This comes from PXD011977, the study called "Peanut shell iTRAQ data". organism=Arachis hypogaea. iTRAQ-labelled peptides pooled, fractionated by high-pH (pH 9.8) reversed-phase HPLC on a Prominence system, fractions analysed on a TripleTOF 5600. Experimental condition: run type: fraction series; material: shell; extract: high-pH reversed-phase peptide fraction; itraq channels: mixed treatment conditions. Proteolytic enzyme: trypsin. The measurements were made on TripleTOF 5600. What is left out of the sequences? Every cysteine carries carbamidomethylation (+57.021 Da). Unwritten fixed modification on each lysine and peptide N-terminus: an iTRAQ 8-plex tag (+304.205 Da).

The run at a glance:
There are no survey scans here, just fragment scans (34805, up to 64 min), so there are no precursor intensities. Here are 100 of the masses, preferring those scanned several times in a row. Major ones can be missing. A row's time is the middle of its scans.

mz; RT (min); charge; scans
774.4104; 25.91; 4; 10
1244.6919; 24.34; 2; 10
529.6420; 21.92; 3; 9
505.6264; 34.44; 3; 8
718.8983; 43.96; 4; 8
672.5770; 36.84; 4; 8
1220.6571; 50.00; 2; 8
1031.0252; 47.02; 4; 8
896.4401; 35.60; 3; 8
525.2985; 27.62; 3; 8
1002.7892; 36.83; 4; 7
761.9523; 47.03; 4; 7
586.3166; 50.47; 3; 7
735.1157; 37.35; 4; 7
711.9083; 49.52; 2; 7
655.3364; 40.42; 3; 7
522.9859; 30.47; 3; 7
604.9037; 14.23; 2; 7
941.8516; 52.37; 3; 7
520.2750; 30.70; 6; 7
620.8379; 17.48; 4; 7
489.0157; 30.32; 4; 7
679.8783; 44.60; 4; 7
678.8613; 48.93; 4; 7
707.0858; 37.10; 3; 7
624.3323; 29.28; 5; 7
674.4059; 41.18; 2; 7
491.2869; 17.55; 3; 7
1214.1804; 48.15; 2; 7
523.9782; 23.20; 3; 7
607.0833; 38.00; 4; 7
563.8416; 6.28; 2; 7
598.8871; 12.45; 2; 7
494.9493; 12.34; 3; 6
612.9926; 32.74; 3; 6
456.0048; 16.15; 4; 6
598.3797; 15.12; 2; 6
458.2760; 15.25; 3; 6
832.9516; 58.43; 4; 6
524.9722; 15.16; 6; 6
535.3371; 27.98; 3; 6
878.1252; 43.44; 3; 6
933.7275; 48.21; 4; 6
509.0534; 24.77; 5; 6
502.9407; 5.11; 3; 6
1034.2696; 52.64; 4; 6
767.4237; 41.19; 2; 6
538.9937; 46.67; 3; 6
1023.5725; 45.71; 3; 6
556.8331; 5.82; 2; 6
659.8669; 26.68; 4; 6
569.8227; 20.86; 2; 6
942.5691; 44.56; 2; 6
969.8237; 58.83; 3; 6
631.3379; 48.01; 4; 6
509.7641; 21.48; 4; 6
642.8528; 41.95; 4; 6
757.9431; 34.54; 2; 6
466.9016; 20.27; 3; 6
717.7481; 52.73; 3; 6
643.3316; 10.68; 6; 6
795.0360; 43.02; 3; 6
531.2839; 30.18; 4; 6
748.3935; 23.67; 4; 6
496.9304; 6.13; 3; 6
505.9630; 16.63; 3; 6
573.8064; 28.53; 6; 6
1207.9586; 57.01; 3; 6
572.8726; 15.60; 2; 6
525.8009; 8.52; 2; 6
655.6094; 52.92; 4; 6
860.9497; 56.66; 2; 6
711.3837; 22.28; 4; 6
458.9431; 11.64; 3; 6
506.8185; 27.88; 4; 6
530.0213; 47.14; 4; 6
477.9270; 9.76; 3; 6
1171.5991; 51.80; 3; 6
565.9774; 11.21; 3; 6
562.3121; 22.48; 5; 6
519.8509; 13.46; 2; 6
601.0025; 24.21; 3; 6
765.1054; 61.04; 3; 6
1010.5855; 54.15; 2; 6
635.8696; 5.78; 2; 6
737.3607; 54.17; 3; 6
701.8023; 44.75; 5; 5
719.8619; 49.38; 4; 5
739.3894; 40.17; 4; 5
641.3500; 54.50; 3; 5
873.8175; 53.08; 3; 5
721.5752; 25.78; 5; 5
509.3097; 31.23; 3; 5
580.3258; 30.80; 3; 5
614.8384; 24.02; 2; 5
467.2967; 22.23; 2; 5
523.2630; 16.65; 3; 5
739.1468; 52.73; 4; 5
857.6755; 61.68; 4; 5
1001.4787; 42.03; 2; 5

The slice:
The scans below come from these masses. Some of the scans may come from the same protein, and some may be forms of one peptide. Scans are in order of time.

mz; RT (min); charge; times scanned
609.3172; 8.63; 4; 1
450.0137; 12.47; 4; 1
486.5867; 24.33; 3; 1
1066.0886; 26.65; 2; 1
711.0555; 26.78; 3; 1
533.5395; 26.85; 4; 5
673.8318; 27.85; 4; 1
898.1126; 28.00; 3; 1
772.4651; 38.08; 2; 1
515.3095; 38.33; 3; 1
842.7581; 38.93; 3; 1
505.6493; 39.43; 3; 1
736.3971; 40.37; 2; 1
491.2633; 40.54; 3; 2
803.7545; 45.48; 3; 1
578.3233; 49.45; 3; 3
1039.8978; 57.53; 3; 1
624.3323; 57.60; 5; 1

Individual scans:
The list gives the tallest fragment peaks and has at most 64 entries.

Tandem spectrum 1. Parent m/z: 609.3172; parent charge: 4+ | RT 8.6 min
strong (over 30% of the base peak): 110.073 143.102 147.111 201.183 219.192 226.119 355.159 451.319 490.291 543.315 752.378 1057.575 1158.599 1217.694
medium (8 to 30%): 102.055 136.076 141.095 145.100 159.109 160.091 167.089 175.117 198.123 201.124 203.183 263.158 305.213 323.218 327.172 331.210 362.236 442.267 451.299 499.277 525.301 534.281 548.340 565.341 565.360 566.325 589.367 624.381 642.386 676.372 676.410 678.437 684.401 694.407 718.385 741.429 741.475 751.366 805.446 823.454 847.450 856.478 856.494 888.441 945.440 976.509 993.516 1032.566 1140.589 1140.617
Assignments:
451.319: y1 +K
565.360: y2 +N
694.407: y3 +E
823.454: y4 +E
442.267: b1 +H
543.315: b2 +T
642.386: b3 +V
856.478: b5 +VN(deam)
1057.575: b7 +SN
1158.599: b8 +T
548.340: y2-NH3
805.446: y4-H2O
888.441: y13-NH3^2
525.301: b2-H2O
263.158: b2-H2O^2
624.381: b3-H2O
1140.589: b8-H2O
355.159: internal PQE
102.055: imm. E
110.073: imm. H
305.213: intact tag
Peptide: HTVVN(deam)SNTPQEVEENK
Certainty: 85%
Other possibilities: HTVVNSN(deam)TPQEVEENK, probability 15%
These differ only in where the modification sits.
Protein: Transmembrane 9 superfamily member (Ahy_A06g030568, A0A445CWN8)

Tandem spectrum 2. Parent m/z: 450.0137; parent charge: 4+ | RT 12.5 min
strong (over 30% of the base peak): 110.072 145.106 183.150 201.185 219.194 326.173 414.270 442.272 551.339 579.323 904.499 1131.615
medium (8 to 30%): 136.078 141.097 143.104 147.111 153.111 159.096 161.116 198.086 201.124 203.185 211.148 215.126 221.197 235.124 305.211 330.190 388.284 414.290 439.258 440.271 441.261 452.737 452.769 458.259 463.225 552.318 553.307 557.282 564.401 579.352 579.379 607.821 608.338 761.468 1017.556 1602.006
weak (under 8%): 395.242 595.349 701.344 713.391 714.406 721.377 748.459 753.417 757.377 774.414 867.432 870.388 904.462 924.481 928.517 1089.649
Assignments:
564.401: y2 +LK
442.272: b1 +H
579.323: b2 +H
395.242: b4^2 +PL
904.499: b5 +D
1131.615: b7 +LN
761.468: y4-H2O
607.821: b8-H2O^2
414.270: a1
551.339: a2
326.173: internal PLD
439.258: internal PLDL
110.072: imm. H
305.211: intact tag
Peptide: HHPLDLNTLK picked at isotope +1
Certainty: 50%
Other possibilities: HHPLDLN(deam)TLK, probability 45%
Either deamidation, or the instrument picked a heavier isotope.
Protein: Anaphase-promoting complex subunit 4 WD40 domain-containing protein (Ahy_A04g018585, A0A445DE04)

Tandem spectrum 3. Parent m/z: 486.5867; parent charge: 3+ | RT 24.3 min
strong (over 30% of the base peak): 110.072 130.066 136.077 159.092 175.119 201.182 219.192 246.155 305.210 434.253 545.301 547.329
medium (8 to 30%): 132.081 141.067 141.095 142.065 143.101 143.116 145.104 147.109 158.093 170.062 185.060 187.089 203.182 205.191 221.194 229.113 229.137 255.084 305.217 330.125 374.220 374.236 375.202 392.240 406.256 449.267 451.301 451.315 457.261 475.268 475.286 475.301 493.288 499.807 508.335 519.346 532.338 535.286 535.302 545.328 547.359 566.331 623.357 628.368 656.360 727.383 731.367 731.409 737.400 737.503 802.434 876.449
Assignments:
175.119: y1 +R
246.155: y2 +A
375.202: y3 +E
545.301: y5 +GL
802.434: y7 +AW
392.240: b1 +S
493.288: b2 +T
656.360: b3 +Y
727.383: b4 +A
158.093: y1-NH3
475.286: b2-H2O
628.368: a3
136.077: imm. Y
159.092: imm. W
305.210: intact tag
Peptide: STYAWGLEAR
Certainty: 99%
Protein: Asparagine synthetase [glutamine-hydrolyzing] (Ahy_B01g051779, A0A445AMR3)

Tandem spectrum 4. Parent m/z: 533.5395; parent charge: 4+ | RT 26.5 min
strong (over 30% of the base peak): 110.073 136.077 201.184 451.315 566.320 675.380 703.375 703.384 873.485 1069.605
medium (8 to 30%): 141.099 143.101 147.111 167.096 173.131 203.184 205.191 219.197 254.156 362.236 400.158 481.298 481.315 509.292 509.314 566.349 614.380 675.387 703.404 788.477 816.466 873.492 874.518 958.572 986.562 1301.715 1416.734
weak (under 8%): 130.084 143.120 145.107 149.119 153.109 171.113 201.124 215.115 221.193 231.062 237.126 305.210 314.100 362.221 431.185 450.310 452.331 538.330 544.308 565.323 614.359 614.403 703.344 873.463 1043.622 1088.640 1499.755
Assignments:
451.315: y1 +K
614.380: y2 +Y
362.236: b1 +G
566.320: b3 +FG
703.384: b4 +H
816.466: b5 +I
873.492: b6 +G
986.562: b7 +I
544.308: b8^2 +T
1301.715: b10 +VD
1416.734: b11 +D
1069.605: b8-H2O
1499.755: b12-H2O
481.315: a2
538.330: a3
675.387: a4
958.572: a7
171.113: internal IG
201.124: internal TV
231.062: internal DD
110.073: imm. H
136.077: imm. Y
305.210: intact tag
Peptide: GFGHIGITVDDTYK
Certainty: 99%
Protein: Lactoylglutathione lyase (Ahy_A03g016950, A0A445E4T5)

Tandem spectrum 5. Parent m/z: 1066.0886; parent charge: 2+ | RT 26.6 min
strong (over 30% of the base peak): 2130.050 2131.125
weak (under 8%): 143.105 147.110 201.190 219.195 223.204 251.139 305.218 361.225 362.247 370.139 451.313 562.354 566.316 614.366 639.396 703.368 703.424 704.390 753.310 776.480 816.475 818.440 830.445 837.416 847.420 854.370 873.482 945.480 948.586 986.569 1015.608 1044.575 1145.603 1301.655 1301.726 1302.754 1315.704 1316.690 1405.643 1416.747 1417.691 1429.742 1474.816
Same neutral mass as scan 4, at another charge and at about the same time. The peaks in common include that scan's b3, b5, b6, b7, b10, b11 and y1.
Assignments:
451.313: y1 +K
830.445: y4 +DTY
945.480: y5 +D
1145.603: y7 +TV
1315.704: y9 +GI
566.316: b3 +GFG
816.475: b5 +HI
873.482: b6 +G
986.569: b7 +I
1301.726: b10 +TVD
1416.747: b11 +D
Peptide: GFGHIGITVDDTYK
Certainty: 99%
Protein: Lactoylglutathione lyase (Ahy_A03g016950, A0A445E4T5)

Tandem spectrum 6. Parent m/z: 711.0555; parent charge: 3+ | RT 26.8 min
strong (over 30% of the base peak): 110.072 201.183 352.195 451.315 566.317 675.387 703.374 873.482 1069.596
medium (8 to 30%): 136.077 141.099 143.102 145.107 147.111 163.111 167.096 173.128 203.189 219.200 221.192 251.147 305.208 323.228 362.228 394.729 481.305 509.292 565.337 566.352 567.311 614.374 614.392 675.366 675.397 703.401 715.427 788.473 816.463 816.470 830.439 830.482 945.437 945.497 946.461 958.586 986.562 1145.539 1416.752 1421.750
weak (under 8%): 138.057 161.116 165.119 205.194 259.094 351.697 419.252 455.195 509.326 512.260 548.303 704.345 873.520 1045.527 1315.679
Same neutral mass as scan 4, at another charge and at about the same time. Recurring here: that scan's b3, b4, b5, b6, b7, b11, y1 and y2.
Assignments:
451.315: y1 +K
614.374: y2 +Y
715.427: y3 +T
830.439: y4 +D
945.497: y5 +D
1315.679: y9
362.228: b1 +G
509.292: b2 +F
566.317: b3 +G
703.374: b4 +H
352.195: b4^2
816.470: b5 +I
873.482: b6 +G
986.562: b7 +I
1416.752: b11
548.303: b3-H2O
1069.596: b8-H2O
481.305: a2
675.387: a4
251.147: internal HI
110.072: imm. H
136.077: imm. Y
305.208: intact tag
Peptide: GFGHIGITVDDTYK
Certainty: 99%
Protein: Lactoylglutathione lyase (Ahy_A03g016950, A0A445E4T5)

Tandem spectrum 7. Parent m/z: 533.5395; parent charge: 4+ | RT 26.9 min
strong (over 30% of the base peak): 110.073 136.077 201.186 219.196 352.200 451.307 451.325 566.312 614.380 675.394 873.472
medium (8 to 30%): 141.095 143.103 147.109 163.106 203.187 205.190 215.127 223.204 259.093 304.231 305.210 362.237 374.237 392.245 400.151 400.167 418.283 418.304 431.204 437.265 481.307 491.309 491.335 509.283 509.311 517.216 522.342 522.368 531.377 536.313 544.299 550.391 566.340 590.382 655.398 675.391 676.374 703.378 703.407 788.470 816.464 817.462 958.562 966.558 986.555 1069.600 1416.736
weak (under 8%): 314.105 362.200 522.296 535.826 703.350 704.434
Same precursor as scan 4 and at about the same time. The peaks in common include that scan's b1, b4, b5, b6, b7, b11, y1 and y2.
Assignments:
451.325: y1 +K
614.380: y2 +Y
362.237: b1 +G
509.311: b2 +F
703.378: b4 +GH
352.200: b4^2
816.464: b5 +I
873.472: b6 +G
986.555: b7 +I
1416.736: b11
1069.600: b8-H2O
481.307: a2
675.391: a4
788.470: a5
110.073: imm. H
136.077: imm. Y
305.210: intact tag
Peptide: GFGHIGITVDDTYK
Certainty: 99%
Protein: Lactoylglutathione lyase (Ahy_A03g016950, A0A445E4T5)

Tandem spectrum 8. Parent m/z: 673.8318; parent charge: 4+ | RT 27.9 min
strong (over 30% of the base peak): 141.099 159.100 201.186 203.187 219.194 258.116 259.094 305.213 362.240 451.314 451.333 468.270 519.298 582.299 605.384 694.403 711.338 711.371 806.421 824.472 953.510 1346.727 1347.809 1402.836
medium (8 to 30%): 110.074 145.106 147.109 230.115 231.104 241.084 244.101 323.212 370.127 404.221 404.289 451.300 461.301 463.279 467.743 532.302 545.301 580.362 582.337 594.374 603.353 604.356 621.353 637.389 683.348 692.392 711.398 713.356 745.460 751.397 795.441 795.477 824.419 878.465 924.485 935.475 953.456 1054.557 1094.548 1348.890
Assignments:
451.314: y1 +K
637.389: y2 +W
795.477: y4 +TG
468.270: b1 +Y
711.371: b3 +NE
1054.557: b6 +LET
582.299: y7-H2O^2
806.421: b4-H2O
935.475: b5-H2O
305.213: intact tag
Peptide: YNELETQEEAQEETGWK
Certainty: 90%
Protein: Transmembrane 9 superfamily member (Ahy_A06g030568, A0A445CWN8)

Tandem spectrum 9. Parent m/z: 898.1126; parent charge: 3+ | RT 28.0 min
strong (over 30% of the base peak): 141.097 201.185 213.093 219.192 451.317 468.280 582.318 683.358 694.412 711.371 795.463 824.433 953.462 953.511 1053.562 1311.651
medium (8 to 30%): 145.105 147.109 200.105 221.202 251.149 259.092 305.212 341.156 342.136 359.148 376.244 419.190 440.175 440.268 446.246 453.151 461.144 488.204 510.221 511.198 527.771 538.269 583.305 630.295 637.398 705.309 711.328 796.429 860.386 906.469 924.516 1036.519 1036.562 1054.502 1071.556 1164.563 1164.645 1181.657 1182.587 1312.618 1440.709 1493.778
Same neutral mass as scan 8, in a different charge state and at about the same time. The peaks in common include that scan's b1, b3, y1, y2 and y4.
Assignments:
451.317: y1 +K
637.398: y2 +W
694.412: y3 +G
795.463: y4 +T
924.516: y5 +E
1053.562: y6 +E
468.280: b1 +Y
582.318: b2 +N
711.371: b3 +E
824.433: b4 +L
1182.587: b7 +ETQ
1311.651: b8 +E
1036.519: b6-H2O
1164.563: b7-H2O
683.358: a3
305.212: intact tag
Peptide: YNELETQEEAQEETGWK
Certainty: 99%
Protein: Transmembrane 9 superfamily member (Ahy_A06g030568, A0A445CWN8)

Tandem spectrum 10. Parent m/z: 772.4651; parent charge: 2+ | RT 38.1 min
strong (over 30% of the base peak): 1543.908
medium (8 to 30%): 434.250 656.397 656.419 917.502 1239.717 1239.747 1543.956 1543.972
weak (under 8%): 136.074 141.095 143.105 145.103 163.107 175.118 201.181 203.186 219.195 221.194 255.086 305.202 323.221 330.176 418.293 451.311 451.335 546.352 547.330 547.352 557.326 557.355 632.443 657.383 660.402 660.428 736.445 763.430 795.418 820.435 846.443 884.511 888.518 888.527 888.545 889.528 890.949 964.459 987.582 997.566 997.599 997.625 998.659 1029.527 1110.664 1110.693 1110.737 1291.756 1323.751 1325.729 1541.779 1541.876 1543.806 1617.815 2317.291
Assignments:
175.118: y1 +R
656.419: y6
884.511: y8 +ID
997.599: y9 +I
1110.693: y10 +I
434.250: b1 +E
547.330: b2 +I
660.428: b3 +I
888.527: b5 +ID
987.582: b6 +V
330.176: y3-NH3
Peptide: EIIIDVPLATR
Certainty: 99%
Protein: Photosystem I reaction center subunit III (Ahy_B04g069805, A0A444ZDN0)

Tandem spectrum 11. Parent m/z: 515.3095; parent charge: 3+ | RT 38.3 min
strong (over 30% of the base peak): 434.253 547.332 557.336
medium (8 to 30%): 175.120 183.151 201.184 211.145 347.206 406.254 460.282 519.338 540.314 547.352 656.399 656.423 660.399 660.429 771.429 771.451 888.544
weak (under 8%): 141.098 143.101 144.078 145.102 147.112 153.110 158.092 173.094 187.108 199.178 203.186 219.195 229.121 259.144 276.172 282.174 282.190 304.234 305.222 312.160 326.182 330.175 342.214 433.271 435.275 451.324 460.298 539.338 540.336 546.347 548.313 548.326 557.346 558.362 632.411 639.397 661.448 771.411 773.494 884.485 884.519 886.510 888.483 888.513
The same neutral mass as scan 10, at another charge and at about the same time. Shared peaks include that scan's b1, b2, b3, b5, y1 and y8.
Assignments:
175.120: y1 +R
276.172: y2 +T
347.206: y3 +A
460.282: y4 +L
557.336: y5 +P
656.399: y6 +V
771.429: y7 +D
884.519: y8 +I
434.253: b1 +E
547.332: b2 +I
660.429: b3 +I
773.494: b4 +I
888.544: b5 +D
158.092: y1-NH3
259.144: y2-NH3
330.175: y3-NH3
539.338: y5-H2O
540.314: y5-NH3
406.254: a1
519.338: a2
211.145: internal PL
Peptide: EIIIDVPLATR
Certainty: 99%
Protein: Photosystem I reaction center subunit III (Ahy_B04g069805, A0A444ZDN0)

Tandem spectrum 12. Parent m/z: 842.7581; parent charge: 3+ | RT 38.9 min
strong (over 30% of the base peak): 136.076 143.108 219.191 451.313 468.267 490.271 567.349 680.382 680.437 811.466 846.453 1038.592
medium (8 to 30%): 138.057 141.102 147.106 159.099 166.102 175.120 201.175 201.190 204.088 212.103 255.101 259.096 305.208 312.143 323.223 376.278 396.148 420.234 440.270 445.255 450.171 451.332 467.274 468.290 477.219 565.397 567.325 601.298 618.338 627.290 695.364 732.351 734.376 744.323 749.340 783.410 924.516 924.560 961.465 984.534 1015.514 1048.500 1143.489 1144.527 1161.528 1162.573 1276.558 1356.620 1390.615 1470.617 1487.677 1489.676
Assignments:
175.120: y1 +R
490.271: y4 +SLD
732.351: y6 +NQ
1161.528: y10
1276.558: y11 +D
1390.615: y12 +N
1487.677: y13 +P
468.267: b1 +Y
567.349: b2 +V
680.437: b3 +I
811.466: b4 +M
924.560: b5 +L
1038.592: b6 +N
601.298: y5-NH3
1144.527: y10-NH3
1470.617: y13-NH3
212.103: internal NP
136.076: imm. Y
Peptide: YVIMLNPNDNSDLNQSLDR picked at isotope +1
Certainty: 98%
Protein: Trafficking protein particle complex subunit 11 domain-containing protein (Ahy_A01g003821, A0A445EU04)

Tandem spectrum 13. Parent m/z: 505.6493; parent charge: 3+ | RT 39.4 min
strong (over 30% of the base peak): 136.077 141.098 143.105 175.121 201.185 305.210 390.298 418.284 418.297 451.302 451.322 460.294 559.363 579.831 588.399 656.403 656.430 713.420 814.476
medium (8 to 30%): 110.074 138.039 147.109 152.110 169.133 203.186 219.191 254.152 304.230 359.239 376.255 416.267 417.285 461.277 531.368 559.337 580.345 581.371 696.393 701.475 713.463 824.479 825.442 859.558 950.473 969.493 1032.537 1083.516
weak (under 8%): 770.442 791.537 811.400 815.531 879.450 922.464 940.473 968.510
Assignments:
175.121: y1 +R
359.239: y3 +AI
460.294: y4 +T
559.363: y5 +V
656.403: y6 +P
713.420: y7 +G
814.476: y8 +T
418.297: b1 +I
588.399: b3 +IG
701.475: b4 +L
859.558: b6 +TG
696.393: y7-NH3
390.298: a1
254.152: internal GPV
305.210: intact tag
Peptide: IIGLTGPVTAIR
Certainty: 99%
Protein: Thioredoxin domain-containing protein (Ahy_A03g011883, A0A445DS45)

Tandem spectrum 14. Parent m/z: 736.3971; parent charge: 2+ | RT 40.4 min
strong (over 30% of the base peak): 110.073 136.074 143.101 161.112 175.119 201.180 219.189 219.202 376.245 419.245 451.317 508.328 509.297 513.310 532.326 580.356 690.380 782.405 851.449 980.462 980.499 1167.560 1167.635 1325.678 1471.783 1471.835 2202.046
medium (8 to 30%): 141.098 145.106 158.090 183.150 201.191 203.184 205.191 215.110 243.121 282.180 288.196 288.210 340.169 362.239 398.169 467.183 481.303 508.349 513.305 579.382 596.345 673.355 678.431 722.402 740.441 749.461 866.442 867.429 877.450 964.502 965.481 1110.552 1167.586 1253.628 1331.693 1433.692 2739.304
Assignments:
175.119: y1 +R
690.380: y6
1110.552: y9 +FSW
362.239: b1 +G
509.297: b2 +F
596.345: b3 +S
782.405: b4 +W
158.090: y1-NH3
673.355: y6-NH3
481.303: a2
1471.783: parent
136.074: imm. Y
Peptide: GFSWPIAAYR
Certainty: 98%
Protein: Photosystem I reaction center subunit III (Ahy_B04g069805, A0A444ZDN0)

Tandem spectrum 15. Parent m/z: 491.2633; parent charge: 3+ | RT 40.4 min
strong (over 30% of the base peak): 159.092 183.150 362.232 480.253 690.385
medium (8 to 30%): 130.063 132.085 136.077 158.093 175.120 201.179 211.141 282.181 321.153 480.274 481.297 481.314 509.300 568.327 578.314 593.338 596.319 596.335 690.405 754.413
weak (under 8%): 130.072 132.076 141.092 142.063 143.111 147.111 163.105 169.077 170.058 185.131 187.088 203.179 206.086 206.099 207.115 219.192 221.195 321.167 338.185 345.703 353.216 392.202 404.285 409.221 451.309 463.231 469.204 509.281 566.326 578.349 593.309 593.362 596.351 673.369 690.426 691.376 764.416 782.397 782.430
The same neutral mass as scan 14, at another charge and at about the same time. Shared peaks include that scan's b1, b2, b3, y1 and y6.
Assignments:
175.120: y1 +R
338.185: y2 +Y
409.221: y3 +A
480.253: y4 +A
593.338: y5 +I
690.385: y6 +P
345.703: y6^2
362.232: b1 +G
509.300: b2 +F
596.335: b3 +S
158.093: y1-NH3
321.153: y2-NH3
463.231: y4-NH3
673.369: y6-NH3
578.314: b3-H2O
764.416: b4-H2O
481.314: a2
282.181: internal PIA
353.216: internal PIAA
136.077: imm. Y
159.092: imm. W
Peptide: GFSWPIAAYR
Certainty: 99%
Protein: Photosystem I reaction center subunit III (Ahy_B04g069805, A0A444ZDN0)

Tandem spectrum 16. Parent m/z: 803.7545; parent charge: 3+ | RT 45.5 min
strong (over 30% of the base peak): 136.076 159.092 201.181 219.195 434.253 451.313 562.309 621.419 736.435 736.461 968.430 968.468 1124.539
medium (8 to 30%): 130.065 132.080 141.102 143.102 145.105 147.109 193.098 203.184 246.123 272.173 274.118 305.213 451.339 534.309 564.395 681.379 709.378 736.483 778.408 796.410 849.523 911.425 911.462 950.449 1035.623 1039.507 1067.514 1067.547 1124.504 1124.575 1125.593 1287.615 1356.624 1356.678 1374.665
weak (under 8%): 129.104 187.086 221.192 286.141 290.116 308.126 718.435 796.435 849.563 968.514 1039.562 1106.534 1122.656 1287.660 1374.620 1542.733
Assignments:
451.313: y1 +K
564.395: y2 +L
621.419: y3 +G
736.461: y4 +D
849.523: y5 +I
1035.623: y6 +W
1122.656: y7 +S
434.253: b1 +E
562.309: b2 +Q
709.378: b3 +F
796.410: b4 +S
911.425: b5 +D
968.468: b6 +G
1067.547: b7 +V
1124.539: b8 +G
1287.615: b9 +Y
1374.665: b10 +S
718.435: y4-H2O
778.408: b4-H2O
950.449: b6-H2O
1106.534: b8-H2O
1356.624: b10-H2O
1542.733: b11-H2O
534.309: a2
681.379: a3
246.123: internal SW-CO
274.118: internal SW
286.141: internal IDG
136.076: imm. Y
159.092: imm. W
305.213: intact tag
Peptide: EQFSDGVGYSWIDGLK
Certainty: 99%
Protein: Asparagine synthetase [glutamine-hydrolyzing] (Ahy_B01g051779, A0A445AMR3)

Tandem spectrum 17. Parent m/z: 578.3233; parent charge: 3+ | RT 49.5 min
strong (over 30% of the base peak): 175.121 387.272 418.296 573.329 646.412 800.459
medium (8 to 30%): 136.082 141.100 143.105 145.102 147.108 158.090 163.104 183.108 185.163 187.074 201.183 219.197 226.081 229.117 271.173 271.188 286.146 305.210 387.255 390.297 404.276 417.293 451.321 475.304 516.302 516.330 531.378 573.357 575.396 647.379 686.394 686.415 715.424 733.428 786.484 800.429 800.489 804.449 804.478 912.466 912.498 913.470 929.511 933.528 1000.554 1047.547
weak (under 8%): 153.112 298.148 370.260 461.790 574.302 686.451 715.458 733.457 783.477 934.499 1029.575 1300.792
Assignments:
175.121: y1 +R
387.272: y3 +VL
573.329: y5 +GE
686.415: y6 +L
800.459: y7 +N
929.511: y8 +E
1000.554: y9 +A
418.296: b1 +I
531.378: b2 +L
646.412: b3 +D
733.428: b4 +S
804.478: b5 +A
933.528: b6 +E
1047.547: b7 +N
158.090: y1-NH3
271.173: y2-NH3
912.466: y8-NH3
715.424: b4-H2O
390.297: a1
229.117: internal LD
305.210: intact tag
Peptide: ILDSAENLGEVLR
Certainty: 99%
Protein: Transmembrane 9 superfamily member (Ahy_A06g030568, A0A445CWN8)

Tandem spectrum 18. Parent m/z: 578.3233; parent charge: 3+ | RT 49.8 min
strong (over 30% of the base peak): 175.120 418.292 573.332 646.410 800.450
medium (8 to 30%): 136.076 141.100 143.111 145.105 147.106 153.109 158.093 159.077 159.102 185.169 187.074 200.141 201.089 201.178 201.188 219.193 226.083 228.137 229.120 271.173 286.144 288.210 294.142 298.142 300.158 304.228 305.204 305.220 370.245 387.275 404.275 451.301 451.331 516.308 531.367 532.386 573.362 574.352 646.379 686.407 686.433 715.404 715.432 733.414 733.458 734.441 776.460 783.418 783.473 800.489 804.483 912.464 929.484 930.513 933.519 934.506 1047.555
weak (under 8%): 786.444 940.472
The same precursor as scan 17 and at about the same time. Shared peaks include scan 17's b5, b6, b7, y1, y3, y5, y6 and y7.
Assignments:
175.120: y1 +R
387.275: y3 +VL
516.308: y4 +E
573.332: y5 +G
686.407: y6 +L
800.450: y7 +N
929.484: y8 +E
418.292: b1 +I
531.367: b2 +L
646.410: b3 +D
804.483: b5 +SA
933.519: b6 +E
1047.555: b7 +N
158.093: y1-NH3
271.173: y2-NH3
370.245: y3-NH3
783.418: y7-NH3
912.464: y8-NH3
715.432: b4-H2O
159.077: internal SA
Peptide: ILDSAENLGEVLR
Certainty: 99%
Protein: Transmembrane 9 superfamily member (Ahy_A06g030568, A0A445CWN8)

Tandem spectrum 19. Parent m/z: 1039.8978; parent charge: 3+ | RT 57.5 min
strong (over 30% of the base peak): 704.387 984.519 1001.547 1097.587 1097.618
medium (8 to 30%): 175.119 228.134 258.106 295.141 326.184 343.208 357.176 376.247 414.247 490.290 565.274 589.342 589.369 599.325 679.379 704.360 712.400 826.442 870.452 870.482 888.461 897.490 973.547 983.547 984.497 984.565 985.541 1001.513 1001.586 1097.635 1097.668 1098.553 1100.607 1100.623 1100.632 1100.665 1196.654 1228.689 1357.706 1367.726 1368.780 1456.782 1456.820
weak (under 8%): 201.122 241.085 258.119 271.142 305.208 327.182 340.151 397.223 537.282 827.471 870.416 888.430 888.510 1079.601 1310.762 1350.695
Assignments:
175.119: y1 +R
343.208: y3 +PA
414.247: y4 +A
599.325: y6 +GQ
712.400: y7 +L
826.442: y8 +N
897.490: y9 +A
984.519: y10 +S
1097.618: y11 +L
1196.654: y12 +V
1367.726: y14 +GN
376.247: b1 +A
490.290: b2 +N
589.369: b3 +V
704.387: b4 +D
888.461: b6 +PS
1001.547: b7 +L
1100.623: b8 +V
1228.689: b9 +Q
1357.706: b10 +E
1456.782: b11 +V
326.184: y3-NH3
397.223: y4-NH3
1079.601: y11-H2O
1350.695: y14-NH3
870.452: b6-H2O
983.547: b7-H2O
201.122: internal SL
228.134: internal VQ
258.106: internal QE
271.142: internal GNV
295.141: internal FF
357.176: internal VQE
Peptide: ANVDPSLVQEVFFGNVLSANLGQAPAR
Certainty: 99%
Protein: Uncharacterized protein (Ahy_A01g000656, A0A445EKU2)

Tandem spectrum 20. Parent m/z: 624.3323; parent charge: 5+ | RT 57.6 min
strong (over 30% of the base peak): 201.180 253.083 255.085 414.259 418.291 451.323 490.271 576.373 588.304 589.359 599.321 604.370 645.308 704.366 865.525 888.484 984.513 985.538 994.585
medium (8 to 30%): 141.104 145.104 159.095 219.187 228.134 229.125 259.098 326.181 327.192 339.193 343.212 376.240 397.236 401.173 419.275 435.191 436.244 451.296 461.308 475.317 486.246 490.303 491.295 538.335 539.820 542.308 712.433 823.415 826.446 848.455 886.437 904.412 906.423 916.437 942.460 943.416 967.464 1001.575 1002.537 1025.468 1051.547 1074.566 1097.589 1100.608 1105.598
Same neutral mass as scan 19, at another charge and at about the same time. The peaks in common include that scan's b1, b3, b8, y3, y6, y8 and y10.
Assignments:
343.212: y3 +PAR
542.308: y5 +QA
599.321: y6 +G
826.446: y8 +NL
984.513: y10 +SA
1097.589: y11 +L
376.240: b1 +A
589.359: b3 +NV
888.484: b6 +DPS
1001.575: b7 +L
1100.608: b8 +V
229.125: y2-NH3
326.181: y3-NH3
Peptide: ANVDPSLVQEVFFGNVLSANLGQAPAR
Certainty: 90%
Protein: Uncharacterized protein (Ahy_A01g000656, A0A445EKU2)

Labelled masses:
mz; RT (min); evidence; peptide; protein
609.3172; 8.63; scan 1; HTVVN(deam)SNTPQEVEENK (site uncertain); Transmembrane 9 superfamily member (A0A445CWN8)
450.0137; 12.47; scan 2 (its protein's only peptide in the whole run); HHPLDLNTLK picked at isotope +1 (uncertain); Anaphase-promoting complex subunit 4 WD40 domain-containing protein (A0A445DE04) (rests on one peptide)
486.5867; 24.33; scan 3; STYAWGLEAR; Asparagine synthetase [glutamine-hydrolyzing] (A0A445AMR3)
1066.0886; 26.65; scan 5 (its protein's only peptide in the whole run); GFGHIGITVDDTYK; Lactoylglutathione lyase (A0A445E4T5) (rests on one peptide)
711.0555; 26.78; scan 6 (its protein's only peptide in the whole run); GFGHIGITVDDTYK; Lactoylglutathione lyase (A0A445E4T5) (rests on one peptide)
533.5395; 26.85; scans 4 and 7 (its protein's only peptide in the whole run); GFGHIGITVDDTYK; Lactoylglutathione lyase (A0A445E4T5) (rests on one peptide)
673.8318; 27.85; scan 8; YNELETQEEAQEETGWK; Transmembrane 9 superfamily member (A0A445CWN8)
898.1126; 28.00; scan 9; YNELETQEEAQEETGWK; Transmembrane 9 superfamily member (A0A445CWN8)
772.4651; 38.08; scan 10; EIIIDVPLATR; Photosystem I reaction center subunit III (A0A444ZDN0)
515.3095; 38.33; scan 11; EIIIDVPLATR; Photosystem I reaction center subunit III (A0A444ZDN0)
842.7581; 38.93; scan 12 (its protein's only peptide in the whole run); YVIMLNPNDNSDLNQSLDR picked at isotope +1; Trafficking protein particle complex subunit 11 domain-containing protein (A0A445EU04) (rests on one peptide)
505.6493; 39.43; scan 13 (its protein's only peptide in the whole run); IIGLTGPVTAIR; Thioredoxin domain-containing protein (A0A445DS45) (rests on one peptide)
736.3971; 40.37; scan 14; GFSWPIAAYR; Photosystem I reaction center subunit III (A0A444ZDN0)
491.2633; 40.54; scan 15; GFSWPIAAYR; Photosystem I reaction center subunit III (A0A444ZDN0)
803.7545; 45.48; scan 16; EQFSDGVGYSWIDGLK; Asparagine synthetase [glutamine-hydrolyzing] (A0A445AMR3)
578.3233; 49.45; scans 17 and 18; ILDSAENLGEVLR; Transmembrane 9 superfamily member (A0A445CWN8)
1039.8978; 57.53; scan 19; ANVDPSLVQEVFFGNVLSANLGQAPAR; Uncharacterized protein (A0A445EKU2)
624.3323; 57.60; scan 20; ANVDPSLVQEVFFGNVLSANLGQAPAR; Uncharacterized protein (A0A445EKU2)

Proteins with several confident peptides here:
- Scans 1, 8, 9, 17 and 18: 3 peptides of Transmembrane 9 superfamily member (Ahy_A06g030568, A0A445CWN8). These scans cover residues 69-81, 225-240 and 306-322 of its 636 residues.
- Scans 3 and 16: 2 peptides of Asparagine synthetase [glutamine-hydrolyzing] (Ahy_B01g051779, A0A445AMR3). These scans cover residues 386-395 and 451-466 of its 585 residues.
- Scans 10, 11, 14 and 15: 2 peptides of Photosystem I reaction center subunit III (Ahy_B04g069805, A0A444ZDN0). These scans cover residues 191-201 and 206-215 of its 236 residues.